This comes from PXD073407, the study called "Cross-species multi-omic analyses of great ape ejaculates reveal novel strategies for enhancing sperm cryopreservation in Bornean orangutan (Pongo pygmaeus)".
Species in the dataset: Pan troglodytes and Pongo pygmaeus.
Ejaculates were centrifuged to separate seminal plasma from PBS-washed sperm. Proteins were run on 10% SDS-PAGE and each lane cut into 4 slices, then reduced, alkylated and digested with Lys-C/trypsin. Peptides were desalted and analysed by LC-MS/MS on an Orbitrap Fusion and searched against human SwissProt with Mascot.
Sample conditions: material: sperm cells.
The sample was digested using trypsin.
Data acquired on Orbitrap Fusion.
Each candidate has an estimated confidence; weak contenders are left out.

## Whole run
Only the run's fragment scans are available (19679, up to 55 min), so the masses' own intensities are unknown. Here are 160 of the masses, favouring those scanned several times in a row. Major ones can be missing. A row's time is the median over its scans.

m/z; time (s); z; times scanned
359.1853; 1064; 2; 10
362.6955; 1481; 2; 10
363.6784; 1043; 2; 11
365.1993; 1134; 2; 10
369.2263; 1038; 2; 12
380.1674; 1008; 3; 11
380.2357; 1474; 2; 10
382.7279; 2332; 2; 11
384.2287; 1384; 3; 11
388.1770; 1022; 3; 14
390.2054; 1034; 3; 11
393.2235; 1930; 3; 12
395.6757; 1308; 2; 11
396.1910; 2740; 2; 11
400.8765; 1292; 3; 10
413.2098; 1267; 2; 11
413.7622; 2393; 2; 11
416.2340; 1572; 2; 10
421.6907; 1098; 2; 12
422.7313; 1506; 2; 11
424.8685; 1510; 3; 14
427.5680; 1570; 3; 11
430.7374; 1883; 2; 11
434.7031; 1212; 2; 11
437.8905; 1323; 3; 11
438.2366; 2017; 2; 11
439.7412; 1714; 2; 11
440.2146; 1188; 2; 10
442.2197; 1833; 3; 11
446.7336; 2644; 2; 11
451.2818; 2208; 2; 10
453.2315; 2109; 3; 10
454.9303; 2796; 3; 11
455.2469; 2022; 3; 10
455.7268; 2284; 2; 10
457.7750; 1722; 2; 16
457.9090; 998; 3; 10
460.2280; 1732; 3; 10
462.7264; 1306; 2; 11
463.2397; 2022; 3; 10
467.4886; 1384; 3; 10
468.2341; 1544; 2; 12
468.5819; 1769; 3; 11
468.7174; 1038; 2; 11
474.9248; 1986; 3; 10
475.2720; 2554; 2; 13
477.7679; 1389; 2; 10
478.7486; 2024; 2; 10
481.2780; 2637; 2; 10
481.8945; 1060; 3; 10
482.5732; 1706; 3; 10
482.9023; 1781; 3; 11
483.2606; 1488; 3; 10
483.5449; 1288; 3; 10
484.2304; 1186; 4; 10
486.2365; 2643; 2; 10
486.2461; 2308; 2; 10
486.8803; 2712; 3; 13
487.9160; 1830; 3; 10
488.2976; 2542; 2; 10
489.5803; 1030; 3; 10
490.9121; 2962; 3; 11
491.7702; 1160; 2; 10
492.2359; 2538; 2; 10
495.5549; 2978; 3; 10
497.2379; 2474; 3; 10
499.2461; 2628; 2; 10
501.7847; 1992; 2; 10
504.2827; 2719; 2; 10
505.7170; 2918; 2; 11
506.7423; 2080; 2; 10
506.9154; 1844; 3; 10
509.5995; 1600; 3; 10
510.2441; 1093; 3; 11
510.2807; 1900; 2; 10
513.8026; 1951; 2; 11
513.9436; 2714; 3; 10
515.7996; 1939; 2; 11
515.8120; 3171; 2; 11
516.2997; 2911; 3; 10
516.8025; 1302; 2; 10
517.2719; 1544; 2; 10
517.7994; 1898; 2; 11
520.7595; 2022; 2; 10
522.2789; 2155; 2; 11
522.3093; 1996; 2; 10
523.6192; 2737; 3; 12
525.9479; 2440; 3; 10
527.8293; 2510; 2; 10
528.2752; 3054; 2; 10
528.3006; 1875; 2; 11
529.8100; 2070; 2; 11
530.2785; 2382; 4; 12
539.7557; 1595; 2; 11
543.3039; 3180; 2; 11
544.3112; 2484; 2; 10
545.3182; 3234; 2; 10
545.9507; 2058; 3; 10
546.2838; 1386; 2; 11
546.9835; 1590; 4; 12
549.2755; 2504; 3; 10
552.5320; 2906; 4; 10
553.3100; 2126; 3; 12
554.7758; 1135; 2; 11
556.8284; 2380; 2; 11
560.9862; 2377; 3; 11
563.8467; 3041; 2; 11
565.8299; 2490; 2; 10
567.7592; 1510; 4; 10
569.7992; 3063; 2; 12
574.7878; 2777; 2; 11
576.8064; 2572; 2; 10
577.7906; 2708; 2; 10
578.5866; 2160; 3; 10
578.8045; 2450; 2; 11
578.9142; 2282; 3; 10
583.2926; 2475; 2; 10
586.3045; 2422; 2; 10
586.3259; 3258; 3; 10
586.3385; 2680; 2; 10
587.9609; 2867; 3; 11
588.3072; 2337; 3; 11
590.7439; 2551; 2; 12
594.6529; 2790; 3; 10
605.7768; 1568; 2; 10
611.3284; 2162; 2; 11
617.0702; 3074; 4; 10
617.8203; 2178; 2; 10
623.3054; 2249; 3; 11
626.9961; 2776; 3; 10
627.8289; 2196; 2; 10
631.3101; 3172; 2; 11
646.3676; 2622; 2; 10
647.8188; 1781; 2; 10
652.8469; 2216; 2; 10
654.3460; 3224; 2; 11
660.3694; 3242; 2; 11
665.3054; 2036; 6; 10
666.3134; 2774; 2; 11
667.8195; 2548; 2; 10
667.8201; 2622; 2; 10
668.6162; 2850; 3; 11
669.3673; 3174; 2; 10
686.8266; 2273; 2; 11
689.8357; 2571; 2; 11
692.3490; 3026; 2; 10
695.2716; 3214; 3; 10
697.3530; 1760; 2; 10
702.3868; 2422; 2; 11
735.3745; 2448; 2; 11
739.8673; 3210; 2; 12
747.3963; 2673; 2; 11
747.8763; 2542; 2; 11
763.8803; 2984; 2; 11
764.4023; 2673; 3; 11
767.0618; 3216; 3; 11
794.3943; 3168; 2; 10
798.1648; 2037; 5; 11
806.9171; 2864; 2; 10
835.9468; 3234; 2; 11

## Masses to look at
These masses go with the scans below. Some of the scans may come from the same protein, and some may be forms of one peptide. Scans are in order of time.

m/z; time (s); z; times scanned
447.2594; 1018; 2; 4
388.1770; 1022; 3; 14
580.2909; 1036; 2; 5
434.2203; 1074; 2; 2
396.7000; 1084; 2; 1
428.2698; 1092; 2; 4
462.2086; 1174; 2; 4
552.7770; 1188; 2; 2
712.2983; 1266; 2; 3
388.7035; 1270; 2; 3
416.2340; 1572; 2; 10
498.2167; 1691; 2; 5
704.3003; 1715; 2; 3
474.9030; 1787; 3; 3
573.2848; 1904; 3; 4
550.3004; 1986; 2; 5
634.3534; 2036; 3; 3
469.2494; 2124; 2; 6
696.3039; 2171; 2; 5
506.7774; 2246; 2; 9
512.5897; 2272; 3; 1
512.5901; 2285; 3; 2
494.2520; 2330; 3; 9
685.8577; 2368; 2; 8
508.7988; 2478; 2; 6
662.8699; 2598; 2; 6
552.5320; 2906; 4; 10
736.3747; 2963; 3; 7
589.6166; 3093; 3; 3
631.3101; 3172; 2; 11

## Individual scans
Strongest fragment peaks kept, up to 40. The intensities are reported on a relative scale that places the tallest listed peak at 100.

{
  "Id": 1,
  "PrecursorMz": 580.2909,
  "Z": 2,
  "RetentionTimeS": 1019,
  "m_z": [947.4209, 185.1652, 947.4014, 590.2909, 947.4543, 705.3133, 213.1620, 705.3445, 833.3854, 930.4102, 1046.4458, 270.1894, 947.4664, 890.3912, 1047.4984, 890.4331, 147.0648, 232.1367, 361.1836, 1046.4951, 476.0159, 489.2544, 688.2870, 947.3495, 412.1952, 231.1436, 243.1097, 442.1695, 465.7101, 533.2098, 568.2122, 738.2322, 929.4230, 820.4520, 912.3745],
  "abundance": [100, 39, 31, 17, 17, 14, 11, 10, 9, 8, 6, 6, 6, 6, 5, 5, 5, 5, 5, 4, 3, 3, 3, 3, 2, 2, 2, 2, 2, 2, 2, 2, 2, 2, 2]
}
Ion assignments: {"833.39": "y6", "947.42": "y7", "1046.50": "y8", "213.16": "b2", "929.42": "y7-H2O", "930.41": "y7-NH3", "465.71": "y7-NH3++", "185.17": "a2"}
Putative IDs:
- IVNEWEDVR, 0.35
- none of these, 0.65
Protein: Ecotropic viral integration site 5 (EVI5, H2PZE5, Pan troglodytes), if the peptide is right

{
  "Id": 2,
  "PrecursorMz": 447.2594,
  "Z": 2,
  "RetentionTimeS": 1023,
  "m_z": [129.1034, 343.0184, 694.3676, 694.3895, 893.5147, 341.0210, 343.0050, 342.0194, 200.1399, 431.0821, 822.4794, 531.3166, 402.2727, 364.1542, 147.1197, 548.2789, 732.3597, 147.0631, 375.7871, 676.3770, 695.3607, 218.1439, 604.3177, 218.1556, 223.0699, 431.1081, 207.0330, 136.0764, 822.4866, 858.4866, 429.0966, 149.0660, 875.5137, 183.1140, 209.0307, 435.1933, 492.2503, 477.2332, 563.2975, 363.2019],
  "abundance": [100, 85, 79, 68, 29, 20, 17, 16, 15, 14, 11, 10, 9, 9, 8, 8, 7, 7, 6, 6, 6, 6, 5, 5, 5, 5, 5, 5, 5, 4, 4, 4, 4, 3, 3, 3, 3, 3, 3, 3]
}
Ion assignments: {"402.27": "y4", "531.32": "y5", "694.37": "y6", "822.48": "y7", "200.14": "b2", "363.20": "b3", "492.25": "b4", "676.38": "b6", "129.10": "y1-H2O", "183.11": "b2-NH3", "893.51": "prec", "364.15": "internal YEA", "477.23": "internal YEAL", "136.08": "imm(Y)"}
Putative IDs:
- AKYEALAK, 0.99
Protein: High mobility group protein B4 (CK820_G0048876, A0A2J8JC71, Pan troglodytes)

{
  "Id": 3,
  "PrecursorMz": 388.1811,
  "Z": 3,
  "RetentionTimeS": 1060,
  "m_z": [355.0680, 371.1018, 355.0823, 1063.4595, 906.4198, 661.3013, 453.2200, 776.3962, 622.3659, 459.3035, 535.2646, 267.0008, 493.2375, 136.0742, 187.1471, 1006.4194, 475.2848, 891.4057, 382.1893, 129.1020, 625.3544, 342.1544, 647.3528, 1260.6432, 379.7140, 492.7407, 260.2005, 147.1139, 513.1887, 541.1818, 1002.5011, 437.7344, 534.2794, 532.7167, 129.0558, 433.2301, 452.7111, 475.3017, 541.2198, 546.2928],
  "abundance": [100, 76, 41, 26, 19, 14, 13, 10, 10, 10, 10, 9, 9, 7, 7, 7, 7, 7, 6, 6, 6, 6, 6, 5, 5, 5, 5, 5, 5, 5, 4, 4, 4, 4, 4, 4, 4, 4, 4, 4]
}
Ion assignments: {"147.11": "y1", "260.20": "y2", "459.30": "y4", "622.37": "y5", "437.73": "y7++", "1002.50": "y8", "541.18": "b4", "129.10": "y1-H2O", "492.74": "y8-H2O++", "493.24": "y8-NH3++", "513.19": "a4", "136.07": "imm(Y)"}
Putative IDs:
- C[Carbamidomethyl]QDHYAQLK, 0.65
- none of these, 0.35
Protein: High mobility group protein B4 (CK820_G0048876, A0A2J8JC71, Pan troglodytes), if the peptide is right

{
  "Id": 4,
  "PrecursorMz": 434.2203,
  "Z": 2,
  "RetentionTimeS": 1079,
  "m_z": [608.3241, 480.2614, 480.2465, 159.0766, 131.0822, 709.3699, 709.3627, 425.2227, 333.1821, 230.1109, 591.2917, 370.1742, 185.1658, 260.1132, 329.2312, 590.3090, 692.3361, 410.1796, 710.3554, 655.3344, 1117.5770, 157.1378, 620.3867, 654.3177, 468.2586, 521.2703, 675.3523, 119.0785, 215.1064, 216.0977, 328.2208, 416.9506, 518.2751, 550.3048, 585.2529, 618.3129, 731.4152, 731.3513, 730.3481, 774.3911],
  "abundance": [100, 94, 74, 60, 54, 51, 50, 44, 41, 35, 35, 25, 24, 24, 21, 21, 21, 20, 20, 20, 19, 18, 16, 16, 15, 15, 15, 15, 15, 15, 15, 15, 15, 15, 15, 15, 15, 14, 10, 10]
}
Ion assignments: {"333.18": "y3", "480.26": "y4", "608.32": "y5", "709.36": "y6", "159.08": "b2", "590.31": "y5-H2O", "591.29": "y5-NH3", "692.34": "y6-NH3", "370.17": "b4-H2O", "131.08": "a2", "425.22": "prec-H2O++"}
Putative IDs:
- SATQFTGR, 0.85
- none of these, 0.15
Protein: NAD(P)H-hydrate epimerase (NAXE, H2Q098, Pan troglodytes)

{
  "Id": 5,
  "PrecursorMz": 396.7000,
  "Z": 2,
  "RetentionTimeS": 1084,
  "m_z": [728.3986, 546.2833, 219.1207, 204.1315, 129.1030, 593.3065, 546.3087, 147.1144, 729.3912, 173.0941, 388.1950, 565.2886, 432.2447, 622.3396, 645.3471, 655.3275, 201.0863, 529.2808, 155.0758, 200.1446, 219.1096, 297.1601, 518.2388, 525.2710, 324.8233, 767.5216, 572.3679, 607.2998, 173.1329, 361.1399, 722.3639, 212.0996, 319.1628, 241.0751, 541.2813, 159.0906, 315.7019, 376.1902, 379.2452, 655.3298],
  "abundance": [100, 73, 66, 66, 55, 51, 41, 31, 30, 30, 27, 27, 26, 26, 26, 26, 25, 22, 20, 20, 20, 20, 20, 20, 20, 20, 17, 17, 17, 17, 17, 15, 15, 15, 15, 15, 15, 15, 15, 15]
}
Ion assignments: {"147.11": "y1", "204.13": "y2", "319.16": "y3", "432.24": "y4", "546.28": "y5", "645.35": "y6", "129.10": "y1-H2O"}
Putative IDs:
- M[Oxidation]VNIDGK, 0.99
Protein: a variant or close relative of small monomeric GTPase (RAB2A, G2HDW3, Pan troglodytes)

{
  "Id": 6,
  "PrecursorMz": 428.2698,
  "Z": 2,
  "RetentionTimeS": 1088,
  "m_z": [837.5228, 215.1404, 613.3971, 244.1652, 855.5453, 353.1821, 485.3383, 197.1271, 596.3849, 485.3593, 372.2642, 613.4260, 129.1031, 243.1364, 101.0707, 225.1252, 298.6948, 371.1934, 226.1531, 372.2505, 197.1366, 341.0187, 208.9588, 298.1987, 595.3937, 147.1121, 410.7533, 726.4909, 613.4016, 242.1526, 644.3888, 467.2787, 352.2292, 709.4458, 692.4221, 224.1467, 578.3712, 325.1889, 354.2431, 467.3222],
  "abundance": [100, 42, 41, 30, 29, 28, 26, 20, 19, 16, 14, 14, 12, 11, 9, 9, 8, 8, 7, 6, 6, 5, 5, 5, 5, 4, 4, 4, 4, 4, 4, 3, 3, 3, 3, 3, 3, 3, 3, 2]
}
Ion assignments: {"147.11": "y1", "244.17": "y2", "372.26": "y3", "485.34": "y4", "613.40": "y5", "726.49": "y6", "243.14": "b2", "371.19": "b3", "129.10": "y1-H2O", "226.15": "y2-H2O", "596.38": "y5-NH3", "298.69": "y5-NH3++", "225.13": "b2-H2O", "353.18": "b3-H2O", "215.14": "a2", "101.07": "imm(Q)"}
Putative IDs:
- EIQLKPK, 0.99
Protein: High mobility group protein B4 (CK820_G0048876, A0A2J8JC71, Pan troglodytes)

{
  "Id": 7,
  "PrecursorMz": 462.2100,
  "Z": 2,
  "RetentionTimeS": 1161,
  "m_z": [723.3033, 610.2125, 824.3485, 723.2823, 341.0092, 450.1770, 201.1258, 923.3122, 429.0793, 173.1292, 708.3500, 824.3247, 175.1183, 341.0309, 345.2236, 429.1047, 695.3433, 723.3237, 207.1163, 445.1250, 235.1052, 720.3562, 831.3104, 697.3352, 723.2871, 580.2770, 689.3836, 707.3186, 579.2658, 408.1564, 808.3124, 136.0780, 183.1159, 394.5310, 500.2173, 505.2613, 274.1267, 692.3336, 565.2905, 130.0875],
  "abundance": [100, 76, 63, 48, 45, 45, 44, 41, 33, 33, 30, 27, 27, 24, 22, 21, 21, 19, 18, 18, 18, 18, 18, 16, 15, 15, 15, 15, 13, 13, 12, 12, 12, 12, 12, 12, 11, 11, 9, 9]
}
Ion assignments: {"175.12": "y1", "450.18": "y3", "610.21": "y4", "723.29": "y5", "824.35": "y6", "201.13": "b2", "183.12": "b2-H2O", "173.13": "a2"}
Putative IDs:
- VTLC[Carbamidomethyl]C[Carbamidomethyl]DR, 0.99
Protein: PATE4 isoform 1 (CK820_G0015499, A0A6D2Y997, Pan troglodytes)

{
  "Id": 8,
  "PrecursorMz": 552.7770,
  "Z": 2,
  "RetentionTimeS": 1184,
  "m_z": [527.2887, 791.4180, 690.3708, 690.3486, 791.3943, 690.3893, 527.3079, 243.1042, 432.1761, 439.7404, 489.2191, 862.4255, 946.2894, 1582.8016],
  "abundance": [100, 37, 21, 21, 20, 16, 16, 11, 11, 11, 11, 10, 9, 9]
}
Ion assignments: {"527.29": "y5", "690.35": "y6", "791.39": "y7", "862.43": "y8", "243.10": "b3"}
Putative IDs:
- AGNATYPSAPR, 0.90
Protein: Ciliary microtubule associated protein 1B (CIMAP1B, H2RDM8, Pan troglodytes)

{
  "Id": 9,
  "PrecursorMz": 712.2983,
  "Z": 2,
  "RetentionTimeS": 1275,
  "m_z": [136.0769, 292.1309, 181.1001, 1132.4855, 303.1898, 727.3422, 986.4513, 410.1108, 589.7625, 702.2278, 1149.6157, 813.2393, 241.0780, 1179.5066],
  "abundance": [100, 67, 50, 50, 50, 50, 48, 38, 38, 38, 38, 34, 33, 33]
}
Ion assignments: {"727.34": "y6", "1132.49": "y9", "292.13": "b2", "136.08": "imm(Y)"}
Putative IDs:
- YQEEM[Oxidation]M[Oxidation]NYVGK, 0.60
- none of these, 0.40
Protein: High mobility group protein B4 (CK820_G0048876, A0A2J8JC71, Pan troglodytes), if the peptide is right

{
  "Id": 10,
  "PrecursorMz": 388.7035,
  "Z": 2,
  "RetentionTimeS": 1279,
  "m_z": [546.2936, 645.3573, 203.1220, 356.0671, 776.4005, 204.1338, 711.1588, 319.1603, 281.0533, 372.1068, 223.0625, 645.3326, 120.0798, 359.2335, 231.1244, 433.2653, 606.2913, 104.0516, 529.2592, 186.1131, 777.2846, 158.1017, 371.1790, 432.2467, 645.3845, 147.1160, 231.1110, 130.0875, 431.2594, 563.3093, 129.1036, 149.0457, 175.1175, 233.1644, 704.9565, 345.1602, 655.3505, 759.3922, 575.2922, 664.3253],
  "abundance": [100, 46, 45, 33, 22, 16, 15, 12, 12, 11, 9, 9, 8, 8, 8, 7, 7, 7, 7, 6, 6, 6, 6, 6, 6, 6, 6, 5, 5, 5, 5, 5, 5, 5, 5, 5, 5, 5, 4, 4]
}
Against scan 5, this peptide measures about 15.99 Da lighter. The peaks in common include scan 5's y2, y3, y4, y5 and y6.
Ion assignments: {"204.13": "y2", "319.16": "y3", "432.25": "y4", "546.29": "y5", "645.36": "y6", "345.16": "b3", "129.10": "y1-H2O", "130.09": "y1-NH3", "529.26": "y5-NH3", "203.12": "a2", "776.40": "prec", "104.05": "imm(M)"}
Putative IDs:
- MVNIDGK, 0.99
Protein: a variant or close relative of small monomeric GTPase (RAB2A, G2HDW3, Pan troglodytes)

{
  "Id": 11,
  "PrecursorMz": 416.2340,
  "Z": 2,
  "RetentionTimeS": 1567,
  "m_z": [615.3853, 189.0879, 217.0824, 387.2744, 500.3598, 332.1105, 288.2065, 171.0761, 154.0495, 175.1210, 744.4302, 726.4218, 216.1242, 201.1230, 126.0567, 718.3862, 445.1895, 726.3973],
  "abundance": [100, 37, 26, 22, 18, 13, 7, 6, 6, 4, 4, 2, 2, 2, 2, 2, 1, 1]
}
Ion assignments: {"175.12": "y1", "288.21": "y2", "387.27": "y3", "615.39": "y5", "217.08": "b2", "445.19": "b4", "189.09": "a2"}
Putative IDs:
- TDLDVIR, 0.80
- TDDLVIR, 0.15
These differ by one swap of neighbours.
Protein: FRA10A associated CGG repeat 1 (FRA10AC1, K7ANV7, Pan troglodytes), if the peptide is right

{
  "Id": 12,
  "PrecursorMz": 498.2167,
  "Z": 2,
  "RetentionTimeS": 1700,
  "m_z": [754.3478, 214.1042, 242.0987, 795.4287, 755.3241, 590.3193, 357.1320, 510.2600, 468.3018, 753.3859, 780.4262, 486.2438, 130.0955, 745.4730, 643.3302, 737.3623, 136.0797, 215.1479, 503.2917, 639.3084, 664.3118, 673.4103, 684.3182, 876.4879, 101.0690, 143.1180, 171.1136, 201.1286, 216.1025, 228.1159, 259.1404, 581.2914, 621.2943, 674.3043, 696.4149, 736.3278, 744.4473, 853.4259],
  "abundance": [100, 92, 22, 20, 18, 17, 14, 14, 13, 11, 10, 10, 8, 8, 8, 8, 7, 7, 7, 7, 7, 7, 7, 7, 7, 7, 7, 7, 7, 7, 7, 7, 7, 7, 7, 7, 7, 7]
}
Ion assignments: no assignments
Putative IDs: none found

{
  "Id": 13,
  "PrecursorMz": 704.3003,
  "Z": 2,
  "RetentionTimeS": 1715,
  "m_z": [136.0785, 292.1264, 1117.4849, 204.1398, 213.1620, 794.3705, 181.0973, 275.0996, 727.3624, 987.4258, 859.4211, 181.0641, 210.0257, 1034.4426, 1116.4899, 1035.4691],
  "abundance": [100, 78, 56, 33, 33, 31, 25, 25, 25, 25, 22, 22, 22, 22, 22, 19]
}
Ion assignments: {"987.43": "y8", "1116.49": "y9", "292.13": "b2", "275.10": "b2-NH3", "136.08": "imm(Y)"}
Putative IDs:
- YQEEMM[Oxidation]NYVGK, 0.30
- YQEEM[Oxidation]MNYVGK, 0.25
- none of these, 0.45
Too few site-determining ions to place the modification firmly.
Protein: High mobility group protein B4 (CK820_G0048876, A0A2J8JC71, Pan troglodytes), if the peptide is right

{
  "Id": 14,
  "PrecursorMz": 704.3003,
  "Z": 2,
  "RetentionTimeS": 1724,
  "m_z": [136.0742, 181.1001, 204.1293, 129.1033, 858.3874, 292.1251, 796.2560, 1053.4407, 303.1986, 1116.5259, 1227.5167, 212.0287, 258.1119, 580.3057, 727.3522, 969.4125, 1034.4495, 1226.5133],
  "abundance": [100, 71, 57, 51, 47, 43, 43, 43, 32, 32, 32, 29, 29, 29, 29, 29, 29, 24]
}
Ion assignments: {"204.13": "y2", "303.20": "y3", "580.31": "y5", "727.35": "y6", "858.39": "y7", "292.13": "b2", "969.41": "y8-H2O", "1226.51": "y10-H2O", "1227.52": "y10-NH3", "136.07": "imm(Y)"}
Putative IDs:
- YQEEMM[Oxidation]NYVGK, 0.90
- YQEEM[Oxidation]MNYVGK, 0.10
Too few site-determining ions to place the modification firmly.
Protein: High mobility group protein B4 (CK820_G0048876, A0A2J8JC71, Pan troglodytes)

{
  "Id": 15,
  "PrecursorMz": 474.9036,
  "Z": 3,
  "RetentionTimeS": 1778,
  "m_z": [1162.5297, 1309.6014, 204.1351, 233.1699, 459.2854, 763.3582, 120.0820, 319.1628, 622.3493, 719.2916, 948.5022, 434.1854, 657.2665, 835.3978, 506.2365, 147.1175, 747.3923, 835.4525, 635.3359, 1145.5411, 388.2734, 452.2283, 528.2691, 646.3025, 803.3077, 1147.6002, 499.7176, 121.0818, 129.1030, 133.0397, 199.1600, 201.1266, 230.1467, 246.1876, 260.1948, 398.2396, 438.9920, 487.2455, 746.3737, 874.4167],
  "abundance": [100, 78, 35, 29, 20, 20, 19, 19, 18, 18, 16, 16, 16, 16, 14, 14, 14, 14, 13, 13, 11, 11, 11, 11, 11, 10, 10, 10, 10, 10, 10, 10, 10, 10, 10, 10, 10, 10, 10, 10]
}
Ion assignments: {"260.19": "y2", "459.29": "y4", "230.15": "y4++", "622.35": "y5", "874.42": "y7", "1162.53": "y9", "1309.60": "y10", "646.30": "y10-H2O++", "120.08": "imm(F)"}
Putative IDs:
- LFC[Carbamidomethyl]QDHYAQLK, 0.85
- none of these, 0.15
Protein: High mobility group protein B4 (CK820_G0048876, A0A2J8JC71, Pan troglodytes)

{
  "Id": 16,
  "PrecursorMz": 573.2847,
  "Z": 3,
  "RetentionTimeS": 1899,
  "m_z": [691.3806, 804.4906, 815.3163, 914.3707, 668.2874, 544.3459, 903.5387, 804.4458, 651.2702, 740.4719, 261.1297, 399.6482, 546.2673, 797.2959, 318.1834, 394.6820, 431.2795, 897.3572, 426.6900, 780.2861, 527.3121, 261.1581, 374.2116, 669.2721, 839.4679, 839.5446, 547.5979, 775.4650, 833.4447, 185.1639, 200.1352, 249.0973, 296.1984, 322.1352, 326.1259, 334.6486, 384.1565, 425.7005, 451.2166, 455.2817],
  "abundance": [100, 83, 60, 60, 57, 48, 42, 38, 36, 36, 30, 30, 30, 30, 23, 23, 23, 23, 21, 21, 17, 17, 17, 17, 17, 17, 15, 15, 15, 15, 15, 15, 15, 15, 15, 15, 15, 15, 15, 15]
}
Ion assignments: {"261.16": "y2", "318.18": "y3", "544.35": "y5", "691.38": "y6", "903.54": "y8", "668.29": "b6", "334.65": "b6++", "815.32": "b7", "914.37": "b8", "527.31": "y5-NH3", "740.47": "y7-CH4SO", "839.54": "y8-CH4SO", "249.10": "b2-NH3", "326.13": "b6-NH3++", "797.30": "b7-H2O", "399.65": "b7-NH3++", "897.36": "b8-NH3", "261.13": "internal IM[Oxidation]", "374.21": "internal IM[Oxidation]L"}
Putative IDs:
- QHSNSNM[Oxidation]VIM[Oxidation]LIGNK, 0.98
Protein: small monomeric GTPase (RAB2A, G2HDW3, Pan troglodytes)

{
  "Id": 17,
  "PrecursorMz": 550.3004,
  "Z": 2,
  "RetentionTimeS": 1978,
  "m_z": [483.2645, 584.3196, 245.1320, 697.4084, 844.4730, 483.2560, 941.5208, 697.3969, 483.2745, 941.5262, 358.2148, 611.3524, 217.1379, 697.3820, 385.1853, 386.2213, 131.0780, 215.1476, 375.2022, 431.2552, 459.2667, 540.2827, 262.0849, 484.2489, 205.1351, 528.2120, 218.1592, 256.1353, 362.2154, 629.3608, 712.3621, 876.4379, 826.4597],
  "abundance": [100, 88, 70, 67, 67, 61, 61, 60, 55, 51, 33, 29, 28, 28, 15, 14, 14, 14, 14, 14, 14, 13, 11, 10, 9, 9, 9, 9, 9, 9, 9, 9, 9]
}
Ion assignments: {"386.22": "y4", "483.26": "y5", "584.32": "y6", "697.40": "y7", "844.47": "y8", "941.52": "y9", "826.46": "y8-H2O", "385.19": "b4-H2O", "358.21": "internal PFL"}
Putative IDs:
- SAPFLTPGPGR, 0.99
Protein: Ciliary microtubule associated protein 1B (CIMAP1B, H2RDM8, Pan troglodytes)

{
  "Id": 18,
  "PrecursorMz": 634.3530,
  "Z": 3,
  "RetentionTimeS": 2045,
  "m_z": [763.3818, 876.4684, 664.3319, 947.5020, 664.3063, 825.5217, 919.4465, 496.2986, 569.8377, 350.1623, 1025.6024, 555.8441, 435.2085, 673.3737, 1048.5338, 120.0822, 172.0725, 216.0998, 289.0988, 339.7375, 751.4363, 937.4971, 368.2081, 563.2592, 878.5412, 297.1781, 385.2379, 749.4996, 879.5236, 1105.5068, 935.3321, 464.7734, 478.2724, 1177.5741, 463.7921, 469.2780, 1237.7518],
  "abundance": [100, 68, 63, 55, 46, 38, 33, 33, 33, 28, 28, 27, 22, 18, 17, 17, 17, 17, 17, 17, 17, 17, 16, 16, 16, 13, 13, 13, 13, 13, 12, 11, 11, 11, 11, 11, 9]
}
Ion assignments: {"435.21": "y3", "563.26": "y4", "664.31": "y5", "763.38": "y6", "876.47": "y7", "947.50": "y8", "1048.53": "y9", "368.21": "b3", "496.30": "b4", "297.18": "b5++", "1025.60": "b9", "569.84": "b10++", "1237.75": "b11", "289.10": "internal QC[Carbamidomethyl]", "120.08": "imm(F)"}
Putative IDs:
- RPNKPLFTALVTQC[Carbamidomethyl]QK, 0.99
Protein: NAD(P)H-hydrate epimerase (NAXE, H2Q098, Pan troglodytes)

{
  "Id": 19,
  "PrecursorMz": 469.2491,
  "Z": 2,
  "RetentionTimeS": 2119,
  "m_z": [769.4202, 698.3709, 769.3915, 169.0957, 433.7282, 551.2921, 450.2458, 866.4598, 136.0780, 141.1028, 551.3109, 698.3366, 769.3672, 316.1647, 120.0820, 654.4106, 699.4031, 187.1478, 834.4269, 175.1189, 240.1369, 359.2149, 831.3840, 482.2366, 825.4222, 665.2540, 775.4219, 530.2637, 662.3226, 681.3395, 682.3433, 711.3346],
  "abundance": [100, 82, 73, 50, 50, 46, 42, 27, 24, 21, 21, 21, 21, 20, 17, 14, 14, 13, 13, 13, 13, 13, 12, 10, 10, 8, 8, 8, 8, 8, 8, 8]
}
Ion assignments: {"175.12": "y1", "450.25": "y4", "551.29": "y5", "698.37": "y6", "769.39": "y7", "866.46": "y8", "433.73": "y8++", "169.10": "b2", "240.14": "b3", "681.34": "y6-NH3", "141.10": "a2", "316.16": "internal PAF", "120.08": "imm(F)"}
Putative IDs:
- APAFTFGAR, 0.99
Protein: Ciliary microtubule associated protein 1B (CIMAP1B, H2RDM8, Pan troglodytes)

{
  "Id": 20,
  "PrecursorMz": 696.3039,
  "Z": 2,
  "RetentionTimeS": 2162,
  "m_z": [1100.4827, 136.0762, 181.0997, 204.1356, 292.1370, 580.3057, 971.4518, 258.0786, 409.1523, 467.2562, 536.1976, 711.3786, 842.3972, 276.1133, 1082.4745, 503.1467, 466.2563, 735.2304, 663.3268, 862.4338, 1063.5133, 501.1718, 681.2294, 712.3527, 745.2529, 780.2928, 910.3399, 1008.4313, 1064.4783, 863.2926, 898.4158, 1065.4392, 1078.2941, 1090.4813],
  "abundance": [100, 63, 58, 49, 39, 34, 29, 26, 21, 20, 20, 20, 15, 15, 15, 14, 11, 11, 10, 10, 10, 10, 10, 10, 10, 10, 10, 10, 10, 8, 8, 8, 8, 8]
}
Compared with scan 14, this peptide measures about 15.99 Da lighter. The peaks in common include scan 14's y2 and y5. Moved by the same mass: scan 14's y7 to 842.40.
Ion assignments: {"204.14": "y2", "580.31": "y5", "842.40": "y7", "1100.48": "y9", "1082.47": "y9-H2O", "136.08": "imm(Y)"}
Putative IDs:
- YQEEMMNYVGK, 0.99
Protein: High mobility group protein B4 (CK820_G0048876, A0A2J8JC71, Pan troglodytes)

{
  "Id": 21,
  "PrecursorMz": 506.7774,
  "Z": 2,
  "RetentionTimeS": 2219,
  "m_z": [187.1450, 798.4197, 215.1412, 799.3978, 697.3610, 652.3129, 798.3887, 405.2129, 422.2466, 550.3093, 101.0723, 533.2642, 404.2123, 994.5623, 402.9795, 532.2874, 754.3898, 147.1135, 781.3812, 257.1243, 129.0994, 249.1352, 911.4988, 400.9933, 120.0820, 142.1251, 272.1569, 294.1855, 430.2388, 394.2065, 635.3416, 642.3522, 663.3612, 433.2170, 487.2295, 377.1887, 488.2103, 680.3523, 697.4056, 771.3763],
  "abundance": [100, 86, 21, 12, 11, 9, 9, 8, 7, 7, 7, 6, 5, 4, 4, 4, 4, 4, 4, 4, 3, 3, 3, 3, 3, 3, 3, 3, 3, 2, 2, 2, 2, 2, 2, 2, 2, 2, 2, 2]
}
Ion assignments: {"147.11": "y1", "294.19": "y2", "422.25": "y3", "550.31": "y4", "697.36": "y5", "798.42": "y6", "911.50": "y7", "215.14": "b2", "405.21": "y3-NH3", "533.26": "y4-NH3", "680.35": "y5-NH3", "781.38": "y6-NH3", "187.15": "a2", "257.12": "internal QQ", "101.07": "imm(Q)", "120.08": "imm(F)"}
Putative IDs:
- TITFQQFK, 0.99
Protein: Tubulin polymerization promoting protein family member 2 (TPPP2, A0A2I3SEV1, Pan troglodytes)

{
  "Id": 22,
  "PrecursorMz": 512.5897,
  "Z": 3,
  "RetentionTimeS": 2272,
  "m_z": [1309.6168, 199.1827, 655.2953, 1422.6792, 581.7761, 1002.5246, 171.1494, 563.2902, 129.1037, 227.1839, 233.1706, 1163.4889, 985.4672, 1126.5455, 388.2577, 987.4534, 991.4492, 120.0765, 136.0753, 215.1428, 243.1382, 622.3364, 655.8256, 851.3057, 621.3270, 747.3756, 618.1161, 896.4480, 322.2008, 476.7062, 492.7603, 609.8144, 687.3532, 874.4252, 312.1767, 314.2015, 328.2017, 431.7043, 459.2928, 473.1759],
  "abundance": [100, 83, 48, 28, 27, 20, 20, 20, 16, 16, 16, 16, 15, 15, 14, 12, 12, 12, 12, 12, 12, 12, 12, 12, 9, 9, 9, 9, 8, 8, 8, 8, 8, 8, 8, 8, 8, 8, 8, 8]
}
Against scan 15, the neutral mass is about 113.06 Da heavier. Shared peaks include that scan's y4, y7 and y10.
Ion assignments: {"388.26": "y3", "459.29": "y4", "874.43": "y7", "581.78": "y9++", "1309.62": "y10", "655.30": "y10++", "1422.68": "y11", "129.10": "y1-H2O", "985.47": "y8-NH3", "199.18": "a2", "136.08": "imm(Y)"}
Putative IDs:
- LLFC[Carbamidomethyl]QDHYAQLK, 0.90
Protein: High mobility group protein B4 (CK820_G0048876, A0A2J8JC71, Pan troglodytes)

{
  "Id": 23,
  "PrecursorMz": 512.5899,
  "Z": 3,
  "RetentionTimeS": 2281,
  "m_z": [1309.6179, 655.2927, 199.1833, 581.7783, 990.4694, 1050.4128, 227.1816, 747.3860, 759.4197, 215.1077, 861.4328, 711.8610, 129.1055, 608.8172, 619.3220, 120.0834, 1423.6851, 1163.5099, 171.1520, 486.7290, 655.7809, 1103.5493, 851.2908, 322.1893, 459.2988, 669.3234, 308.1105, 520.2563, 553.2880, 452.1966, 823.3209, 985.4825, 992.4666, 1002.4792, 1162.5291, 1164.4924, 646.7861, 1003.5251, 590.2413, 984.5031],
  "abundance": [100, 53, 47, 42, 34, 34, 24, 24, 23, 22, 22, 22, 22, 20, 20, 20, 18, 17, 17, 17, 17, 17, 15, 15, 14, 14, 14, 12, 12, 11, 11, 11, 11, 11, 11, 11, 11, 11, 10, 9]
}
Same precursor as scan 22 and at about the same time. The peaks in common include scan 22's y4, y9++, y10 and y10++.
Ion assignments: {"459.30": "y4", "759.42": "y6", "1162.53": "y9", "581.78": "y9++", "1309.62": "y10", "655.29": "y10++", "711.86": "y11++", "227.18": "b2", "984.50": "y8-H2O", "985.48": "y8-NH3", "646.79": "y10-NH3++", "199.18": "a2", "308.11": "internal FC[Carbamidomethyl]", "120.08": "imm(F)"}
Putative IDs:
- LLFC[Carbamidomethyl]QDHYAQLK, 0.50
- none of these, 0.50
Protein: High mobility group protein B4 (CK820_G0048876, A0A2J8JC71, Pan troglodytes), if the peptide is right

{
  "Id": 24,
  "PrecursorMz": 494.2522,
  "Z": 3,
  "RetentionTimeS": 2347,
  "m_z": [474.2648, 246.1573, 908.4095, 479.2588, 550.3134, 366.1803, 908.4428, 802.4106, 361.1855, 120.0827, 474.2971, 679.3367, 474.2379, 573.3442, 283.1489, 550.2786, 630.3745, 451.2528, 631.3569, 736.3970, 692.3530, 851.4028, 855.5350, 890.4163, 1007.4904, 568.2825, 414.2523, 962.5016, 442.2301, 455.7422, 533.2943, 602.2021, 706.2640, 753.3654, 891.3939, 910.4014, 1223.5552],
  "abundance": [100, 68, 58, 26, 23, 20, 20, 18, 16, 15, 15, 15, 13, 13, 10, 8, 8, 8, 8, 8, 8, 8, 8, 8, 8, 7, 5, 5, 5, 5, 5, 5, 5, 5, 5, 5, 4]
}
Ion assignments: {"246.16": "y2", "361.19": "y3", "474.26": "y4", "573.34": "y5", "802.41": "y8", "366.18": "b3", "479.26": "b4", "679.34": "b6", "851.40": "b8", "908.41": "b9", "1007.49": "b10", "890.42": "b9-H2O"}
Putative IDs:
- DHLLAEGDGVLDAR, 0.99
Protein: Profilin (PFN3, A0A2I3RE90, Pan troglodytes)

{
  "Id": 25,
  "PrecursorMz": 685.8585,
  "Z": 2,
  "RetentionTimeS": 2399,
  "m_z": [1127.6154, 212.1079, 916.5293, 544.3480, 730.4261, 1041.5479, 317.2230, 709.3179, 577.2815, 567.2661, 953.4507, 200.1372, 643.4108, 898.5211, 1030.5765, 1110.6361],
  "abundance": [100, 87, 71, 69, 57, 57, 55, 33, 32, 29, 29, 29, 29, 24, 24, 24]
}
Ion assignments: {"317.22": "y3", "544.35": "y5", "643.41": "y6", "916.53": "y8", "1030.58": "y9", "1127.62": "y10", "898.52": "y8-H2O"}
Putative IDs:
- ENPNWSVVQVAK, 0.99
Protein: High mobility group protein B4 (CK820_G0048876, A0A2J8JC71, Pan troglodytes)

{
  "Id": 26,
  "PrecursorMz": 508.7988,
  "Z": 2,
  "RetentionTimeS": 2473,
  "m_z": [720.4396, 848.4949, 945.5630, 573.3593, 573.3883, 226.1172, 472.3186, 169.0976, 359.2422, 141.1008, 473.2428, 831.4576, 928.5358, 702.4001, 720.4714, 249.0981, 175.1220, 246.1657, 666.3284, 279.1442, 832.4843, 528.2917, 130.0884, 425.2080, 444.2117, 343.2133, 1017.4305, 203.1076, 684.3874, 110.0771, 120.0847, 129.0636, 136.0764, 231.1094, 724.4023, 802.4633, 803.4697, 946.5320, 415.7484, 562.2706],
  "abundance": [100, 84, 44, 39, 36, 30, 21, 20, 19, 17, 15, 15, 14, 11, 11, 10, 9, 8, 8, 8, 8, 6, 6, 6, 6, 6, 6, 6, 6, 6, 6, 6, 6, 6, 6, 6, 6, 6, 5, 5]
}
Ion assignments: {"175.12": "y1", "359.24": "y3", "472.32": "y4", "720.44": "y6", "848.49": "y7", "945.56": "y8", "169.10": "b2", "831.46": "y7-NH3", "415.75": "y7-H2O++", "928.54": "y8-NH3", "279.14": "b3-H2O", "141.10": "a2", "226.12": "internal PQ"}
Putative IDs:
- APQFTILAR, 0.99
Protein: Ciliary microtubule associated protein 1B (CIMAP1B, H2RDM8, Pan troglodytes)

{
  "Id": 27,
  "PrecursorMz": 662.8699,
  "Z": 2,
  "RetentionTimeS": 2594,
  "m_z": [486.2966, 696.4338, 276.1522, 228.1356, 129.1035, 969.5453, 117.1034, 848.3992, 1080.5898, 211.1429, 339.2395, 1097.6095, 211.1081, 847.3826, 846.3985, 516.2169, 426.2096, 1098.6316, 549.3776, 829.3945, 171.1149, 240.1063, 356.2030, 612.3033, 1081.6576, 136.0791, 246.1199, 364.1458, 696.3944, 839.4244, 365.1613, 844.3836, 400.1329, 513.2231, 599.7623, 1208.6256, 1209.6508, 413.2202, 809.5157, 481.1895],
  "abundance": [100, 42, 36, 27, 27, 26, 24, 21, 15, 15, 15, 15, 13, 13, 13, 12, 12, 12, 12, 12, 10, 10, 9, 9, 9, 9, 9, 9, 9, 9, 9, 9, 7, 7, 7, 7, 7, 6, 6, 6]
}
Ion assignments: {"276.15": "y2", "486.30": "y4", "696.43": "y6", "809.52": "y7", "969.55": "y8", "1097.61": "y9", "228.14": "b2", "516.22": "b4", "1080.59": "y9-NH3", "1208.63": "y10-NH3", "211.11": "b2-NH3", "211.14": "internal IP", "339.24": "internal PLK", "549.38": "internal PLPLK"}
Putative IDs:
- VQQC[Carbamidomethyl]IPLPLKE, 0.99
Protein: IQ motif containing F5 (IQCF5, H2QZX6, Pan troglodytes)

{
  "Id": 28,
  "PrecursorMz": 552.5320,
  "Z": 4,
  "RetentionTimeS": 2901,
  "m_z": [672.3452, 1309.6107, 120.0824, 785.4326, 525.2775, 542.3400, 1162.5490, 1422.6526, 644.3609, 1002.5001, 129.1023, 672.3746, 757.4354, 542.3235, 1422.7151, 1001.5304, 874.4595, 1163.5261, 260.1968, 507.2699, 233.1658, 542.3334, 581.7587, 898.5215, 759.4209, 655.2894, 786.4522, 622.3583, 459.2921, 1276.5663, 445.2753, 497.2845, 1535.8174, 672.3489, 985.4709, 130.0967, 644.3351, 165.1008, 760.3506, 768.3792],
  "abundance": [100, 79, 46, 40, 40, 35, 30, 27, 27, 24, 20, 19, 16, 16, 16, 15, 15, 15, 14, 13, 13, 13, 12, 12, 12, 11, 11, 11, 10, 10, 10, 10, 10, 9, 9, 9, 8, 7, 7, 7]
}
Compared with scan 15, this peptide measures about 784.41 Da heavier. Recurring here: that scan's y2, y4, y5, y9 and y10.
Ion assignments: {"260.20": "y2", "459.29": "y4", "622.36": "y5", "759.42": "y6", "1002.50": "y8", "1162.55": "y9", "581.76": "y9++", "1309.61": "y10", "768.38": "y12++", "525.28": "b5", "672.35": "b6", "785.43": "b7", "898.52": "b8", "129.10": "y1-H2O", "985.47": "y8-NH3", "507.27": "b5-H2O", "497.28": "a5", "757.44": "a7", "120.08": "imm(F)"}
Putative IDs:
- RPPSSFLLFC[Carbamidomethyl]QDHYAQLK, 0.99
Protein: High mobility group protein B4 (CK820_G0048876, A0A2J8JC71, Pan troglodytes)

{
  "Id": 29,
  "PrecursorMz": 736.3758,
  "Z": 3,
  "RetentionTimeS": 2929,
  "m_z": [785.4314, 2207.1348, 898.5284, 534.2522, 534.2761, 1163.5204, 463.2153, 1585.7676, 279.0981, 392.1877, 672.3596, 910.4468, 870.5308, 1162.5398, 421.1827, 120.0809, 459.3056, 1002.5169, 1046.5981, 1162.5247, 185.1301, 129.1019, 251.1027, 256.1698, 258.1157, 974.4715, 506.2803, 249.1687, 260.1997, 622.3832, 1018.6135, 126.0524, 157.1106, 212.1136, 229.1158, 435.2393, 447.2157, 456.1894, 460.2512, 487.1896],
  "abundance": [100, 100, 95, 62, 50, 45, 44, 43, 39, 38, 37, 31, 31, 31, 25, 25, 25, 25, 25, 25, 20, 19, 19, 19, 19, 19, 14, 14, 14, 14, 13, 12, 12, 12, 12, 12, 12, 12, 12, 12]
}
The same neutral mass as scan 28, at another charge and at about the same time. The peaks in common include scan 28's b6, b7, b8, y2, y8 and y9.
Ion assignments: {"260.20": "y2", "459.31": "y4", "1002.52": "y8", "1162.52": "y9", "672.36": "b6", "785.43": "b7", "898.53": "b8", "1585.77": "b13", "910.45": "b15++", "974.47": "b16++", "129.10": "y1-H2O", "870.53": "a8", "2207.13": "prec", "534.28": "internal LLFC[Carbamidomethyl]", "120.08": "imm(F)"}
Putative IDs:
- RPPSSFLLFC[Carbamidomethyl]QDHYAQLK, 0.90
Protein: High mobility group protein B4 (CK820_G0048876, A0A2J8JC71, Pan troglodytes)

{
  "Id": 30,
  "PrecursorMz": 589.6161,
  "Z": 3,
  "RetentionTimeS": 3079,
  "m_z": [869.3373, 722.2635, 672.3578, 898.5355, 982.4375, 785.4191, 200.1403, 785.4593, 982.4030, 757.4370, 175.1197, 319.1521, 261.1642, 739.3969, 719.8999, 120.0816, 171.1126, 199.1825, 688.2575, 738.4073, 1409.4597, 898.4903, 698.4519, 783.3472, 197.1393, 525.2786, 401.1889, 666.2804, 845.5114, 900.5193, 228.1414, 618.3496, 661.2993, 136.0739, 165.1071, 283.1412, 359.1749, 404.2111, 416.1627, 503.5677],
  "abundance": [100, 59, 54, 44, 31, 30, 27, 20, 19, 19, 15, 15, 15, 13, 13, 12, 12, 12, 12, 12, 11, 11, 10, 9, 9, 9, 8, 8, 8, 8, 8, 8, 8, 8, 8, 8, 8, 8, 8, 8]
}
Compared with scan 28, the neutral mass is about 440.27 Da lighter. Recurring here: scan 28's b5, b6, b7 and b8. Shifted by that mass: that scan's y9 to 722.26 (y5 here), y10 to 869.34 (y6 here).
Ion assignments: {"722.26": "y5", "869.34": "y6", "982.40": "y7", "525.28": "b5", "672.36": "b6", "785.42": "b7", "898.54": "b8", "416.16": "y3-H2O", "757.44": "a7", "120.08": "imm(F)", "136.07": "imm(Y)"}
Putative IDs:
- RPPSSFLLFC[Carbamidomethyl]QDHY, 0.90
Protein: High mobility group protein B4 (CK820_G0048876, A0A2J8JC71, Pan troglodytes)

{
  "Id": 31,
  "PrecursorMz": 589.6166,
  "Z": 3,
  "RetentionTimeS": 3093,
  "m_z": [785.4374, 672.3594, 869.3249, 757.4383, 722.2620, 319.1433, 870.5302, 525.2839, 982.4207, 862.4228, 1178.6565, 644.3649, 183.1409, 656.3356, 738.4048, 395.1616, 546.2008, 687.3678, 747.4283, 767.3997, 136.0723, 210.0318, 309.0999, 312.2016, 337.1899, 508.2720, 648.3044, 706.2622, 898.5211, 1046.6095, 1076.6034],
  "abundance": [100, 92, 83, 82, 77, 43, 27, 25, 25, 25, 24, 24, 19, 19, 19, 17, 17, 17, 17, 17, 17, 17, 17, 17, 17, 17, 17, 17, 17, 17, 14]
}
Same precursor as scan 30 and at about the same time. The peaks in common include that scan's b5, b6, b7, b8, y5, y6 and y7.
Ion assignments: {"319.14": "y2", "722.26": "y5", "869.32": "y6", "982.42": "y7", "525.28": "b5", "672.36": "b6", "785.44": "b7", "898.52": "b8", "757.44": "a7", "870.53": "a8"}
Putative IDs:
- RPPSSFLLFC[Carbamidomethyl]QDHY, 0.90
Protein: High mobility group protein B4 (CK820_G0048876, A0A2J8JC71, Pan troglodytes)

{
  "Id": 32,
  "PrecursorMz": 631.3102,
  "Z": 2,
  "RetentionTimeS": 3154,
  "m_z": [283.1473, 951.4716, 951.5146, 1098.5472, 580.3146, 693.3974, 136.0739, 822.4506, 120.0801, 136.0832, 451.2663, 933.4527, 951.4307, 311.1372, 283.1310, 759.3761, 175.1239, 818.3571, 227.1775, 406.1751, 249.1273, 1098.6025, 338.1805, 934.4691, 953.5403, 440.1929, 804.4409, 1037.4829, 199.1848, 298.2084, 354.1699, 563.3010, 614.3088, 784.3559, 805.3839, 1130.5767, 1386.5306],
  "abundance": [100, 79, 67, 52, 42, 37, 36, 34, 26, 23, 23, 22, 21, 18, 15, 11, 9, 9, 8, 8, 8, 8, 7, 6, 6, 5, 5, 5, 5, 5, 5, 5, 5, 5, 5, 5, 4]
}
Ion assignments: {"338.18": "y2", "451.27": "y3", "580.31": "y4", "693.40": "y5", "822.45": "y6", "951.47": "y7", "1098.55": "y8", "311.14": "b2", "804.44": "y6-H2O", "933.45": "y7-H2O", "934.47": "y7-NH3", "283.15": "a2", "120.08": "imm(F)", "136.07": "imm(Y)"}
Putative IDs:
- YFEELELYR, 0.99
Protein: High mobility group protein B4 (CK820_G0048876, A0A2J8JC71, Pan troglodytes)

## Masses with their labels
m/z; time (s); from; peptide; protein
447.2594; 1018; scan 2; AKYEALAK; High mobility group protein B4 (A0A2J8JC71)
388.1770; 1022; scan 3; C[Carbamidomethyl]QDHYAQLK (uncertain); High mobility group protein B4 (A0A2J8JC71), if the peptide is right
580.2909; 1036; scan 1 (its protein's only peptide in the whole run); IVNEWEDVR (only a guess); EVI5, if the peptide is right (rests on one peptide)
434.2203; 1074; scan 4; SATQFTGR; NAXE
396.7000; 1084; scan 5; M[Oxidation]VNIDGK; a variant or close relative of RAB2A
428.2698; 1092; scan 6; EIQLKPK; High mobility group protein B4 (A0A2J8JC71)
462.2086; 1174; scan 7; VTLC[Carbamidomethyl]C[Carbamidomethyl]DR; PATE4 isoform 1 (A0A6D2Y997)
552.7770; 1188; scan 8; AGNATYPSAPR; CIMAP1B
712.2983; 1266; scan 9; YQEEM[Oxidation]M[Oxidation]NYVGK (uncertain); High mobility group protein B4 (A0A2J8JC71), if the peptide is right
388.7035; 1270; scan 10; MVNIDGK; a variant or close relative of RAB2A
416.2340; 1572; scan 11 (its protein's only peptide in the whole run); TDLDVIR (uncertain); FRA10AC1, if the peptide is right (rests on one peptide)
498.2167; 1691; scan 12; not assigned; -
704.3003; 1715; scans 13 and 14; YQEEMM[Oxidation]NYVGK (site uncertain); High mobility group protein B4 (A0A2J8JC71)
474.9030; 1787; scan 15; LFC[Carbamidomethyl]QDHYAQLK; High mobility group protein B4 (A0A2J8JC71)
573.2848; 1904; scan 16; QHSNSNM[Oxidation]VIM[Oxidation]LIGNK; RAB2A
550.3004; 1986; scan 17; SAPFLTPGPGR; CIMAP1B
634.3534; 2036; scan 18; RPNKPLFTALVTQC[Carbamidomethyl]QK; NAXE
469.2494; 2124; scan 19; APAFTFGAR; CIMAP1B
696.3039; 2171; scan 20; YQEEMMNYVGK; High mobility group protein B4 (A0A2J8JC71)
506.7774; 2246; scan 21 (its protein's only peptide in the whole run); TITFQQFK; TPPP2 (rests on one peptide)
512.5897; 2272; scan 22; LLFC[Carbamidomethyl]QDHYAQLK; High mobility group protein B4 (A0A2J8JC71)
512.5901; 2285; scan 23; LLFC[Carbamidomethyl]QDHYAQLK (uncertain); High mobility group protein B4 (A0A2J8JC71), if the peptide is right
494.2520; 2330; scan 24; DHLLAEGDGVLDAR; PFN3
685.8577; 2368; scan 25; ENPNWSVVQVAK; High mobility group protein B4 (A0A2J8JC71)
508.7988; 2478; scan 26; APQFTILAR; CIMAP1B
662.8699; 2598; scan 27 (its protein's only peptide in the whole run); VQQC[Carbamidomethyl]IPLPLKE; IQCF5 (rests on one peptide)
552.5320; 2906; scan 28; RPPSSFLLFC[Carbamidomethyl]QDHYAQLK; High mobility group protein B4 (A0A2J8JC71)
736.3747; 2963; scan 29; RPPSSFLLFC[Carbamidomethyl]QDHYAQLK; High mobility group protein B4 (A0A2J8JC71)
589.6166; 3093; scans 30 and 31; RPPSSFLLFC[Carbamidomethyl]QDHY; High mobility group protein B4 (A0A2J8JC71)
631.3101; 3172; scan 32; YFEELELYR; High mobility group protein B4 (A0A2J8JC71)

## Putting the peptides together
- Scans 2, 6, 14, 15, 20, 22, 25, 28, 29, 30, 31 and 32: 9 peptides of High mobility group protein B4 (CK820_G0048876, A0A2J8JC71, Pan troglodytes). These scans cover residues 4-10, 58-65, 71-81, 95-112, 114-125 and 153-161 of its 177 residues. Scans 3, 9, 13 and 23 may belong here too.
- Scans 4 and 18: 2 peptides of NAD(P)H-hydrate epimerase (NAXE, H2Q098, Pan troglodytes). These scans cover residues 145-160 and 247-254 of its 288 residues.
- Scans 5, 10 and 16: 2 peptides of small monomeric GTPase (RAB2A, G2HDW3, Pan troglodytes) or of its close relatives.
- Scans 8, 17, 19 and 26: 4 peptides of Ciliary microtubule associated protein 1B (CIMAP1B, H2RDM8, Pan troglodytes). These scans cover residues 48-56, 96-106, 112-122 and 199-207 of its 253 residues.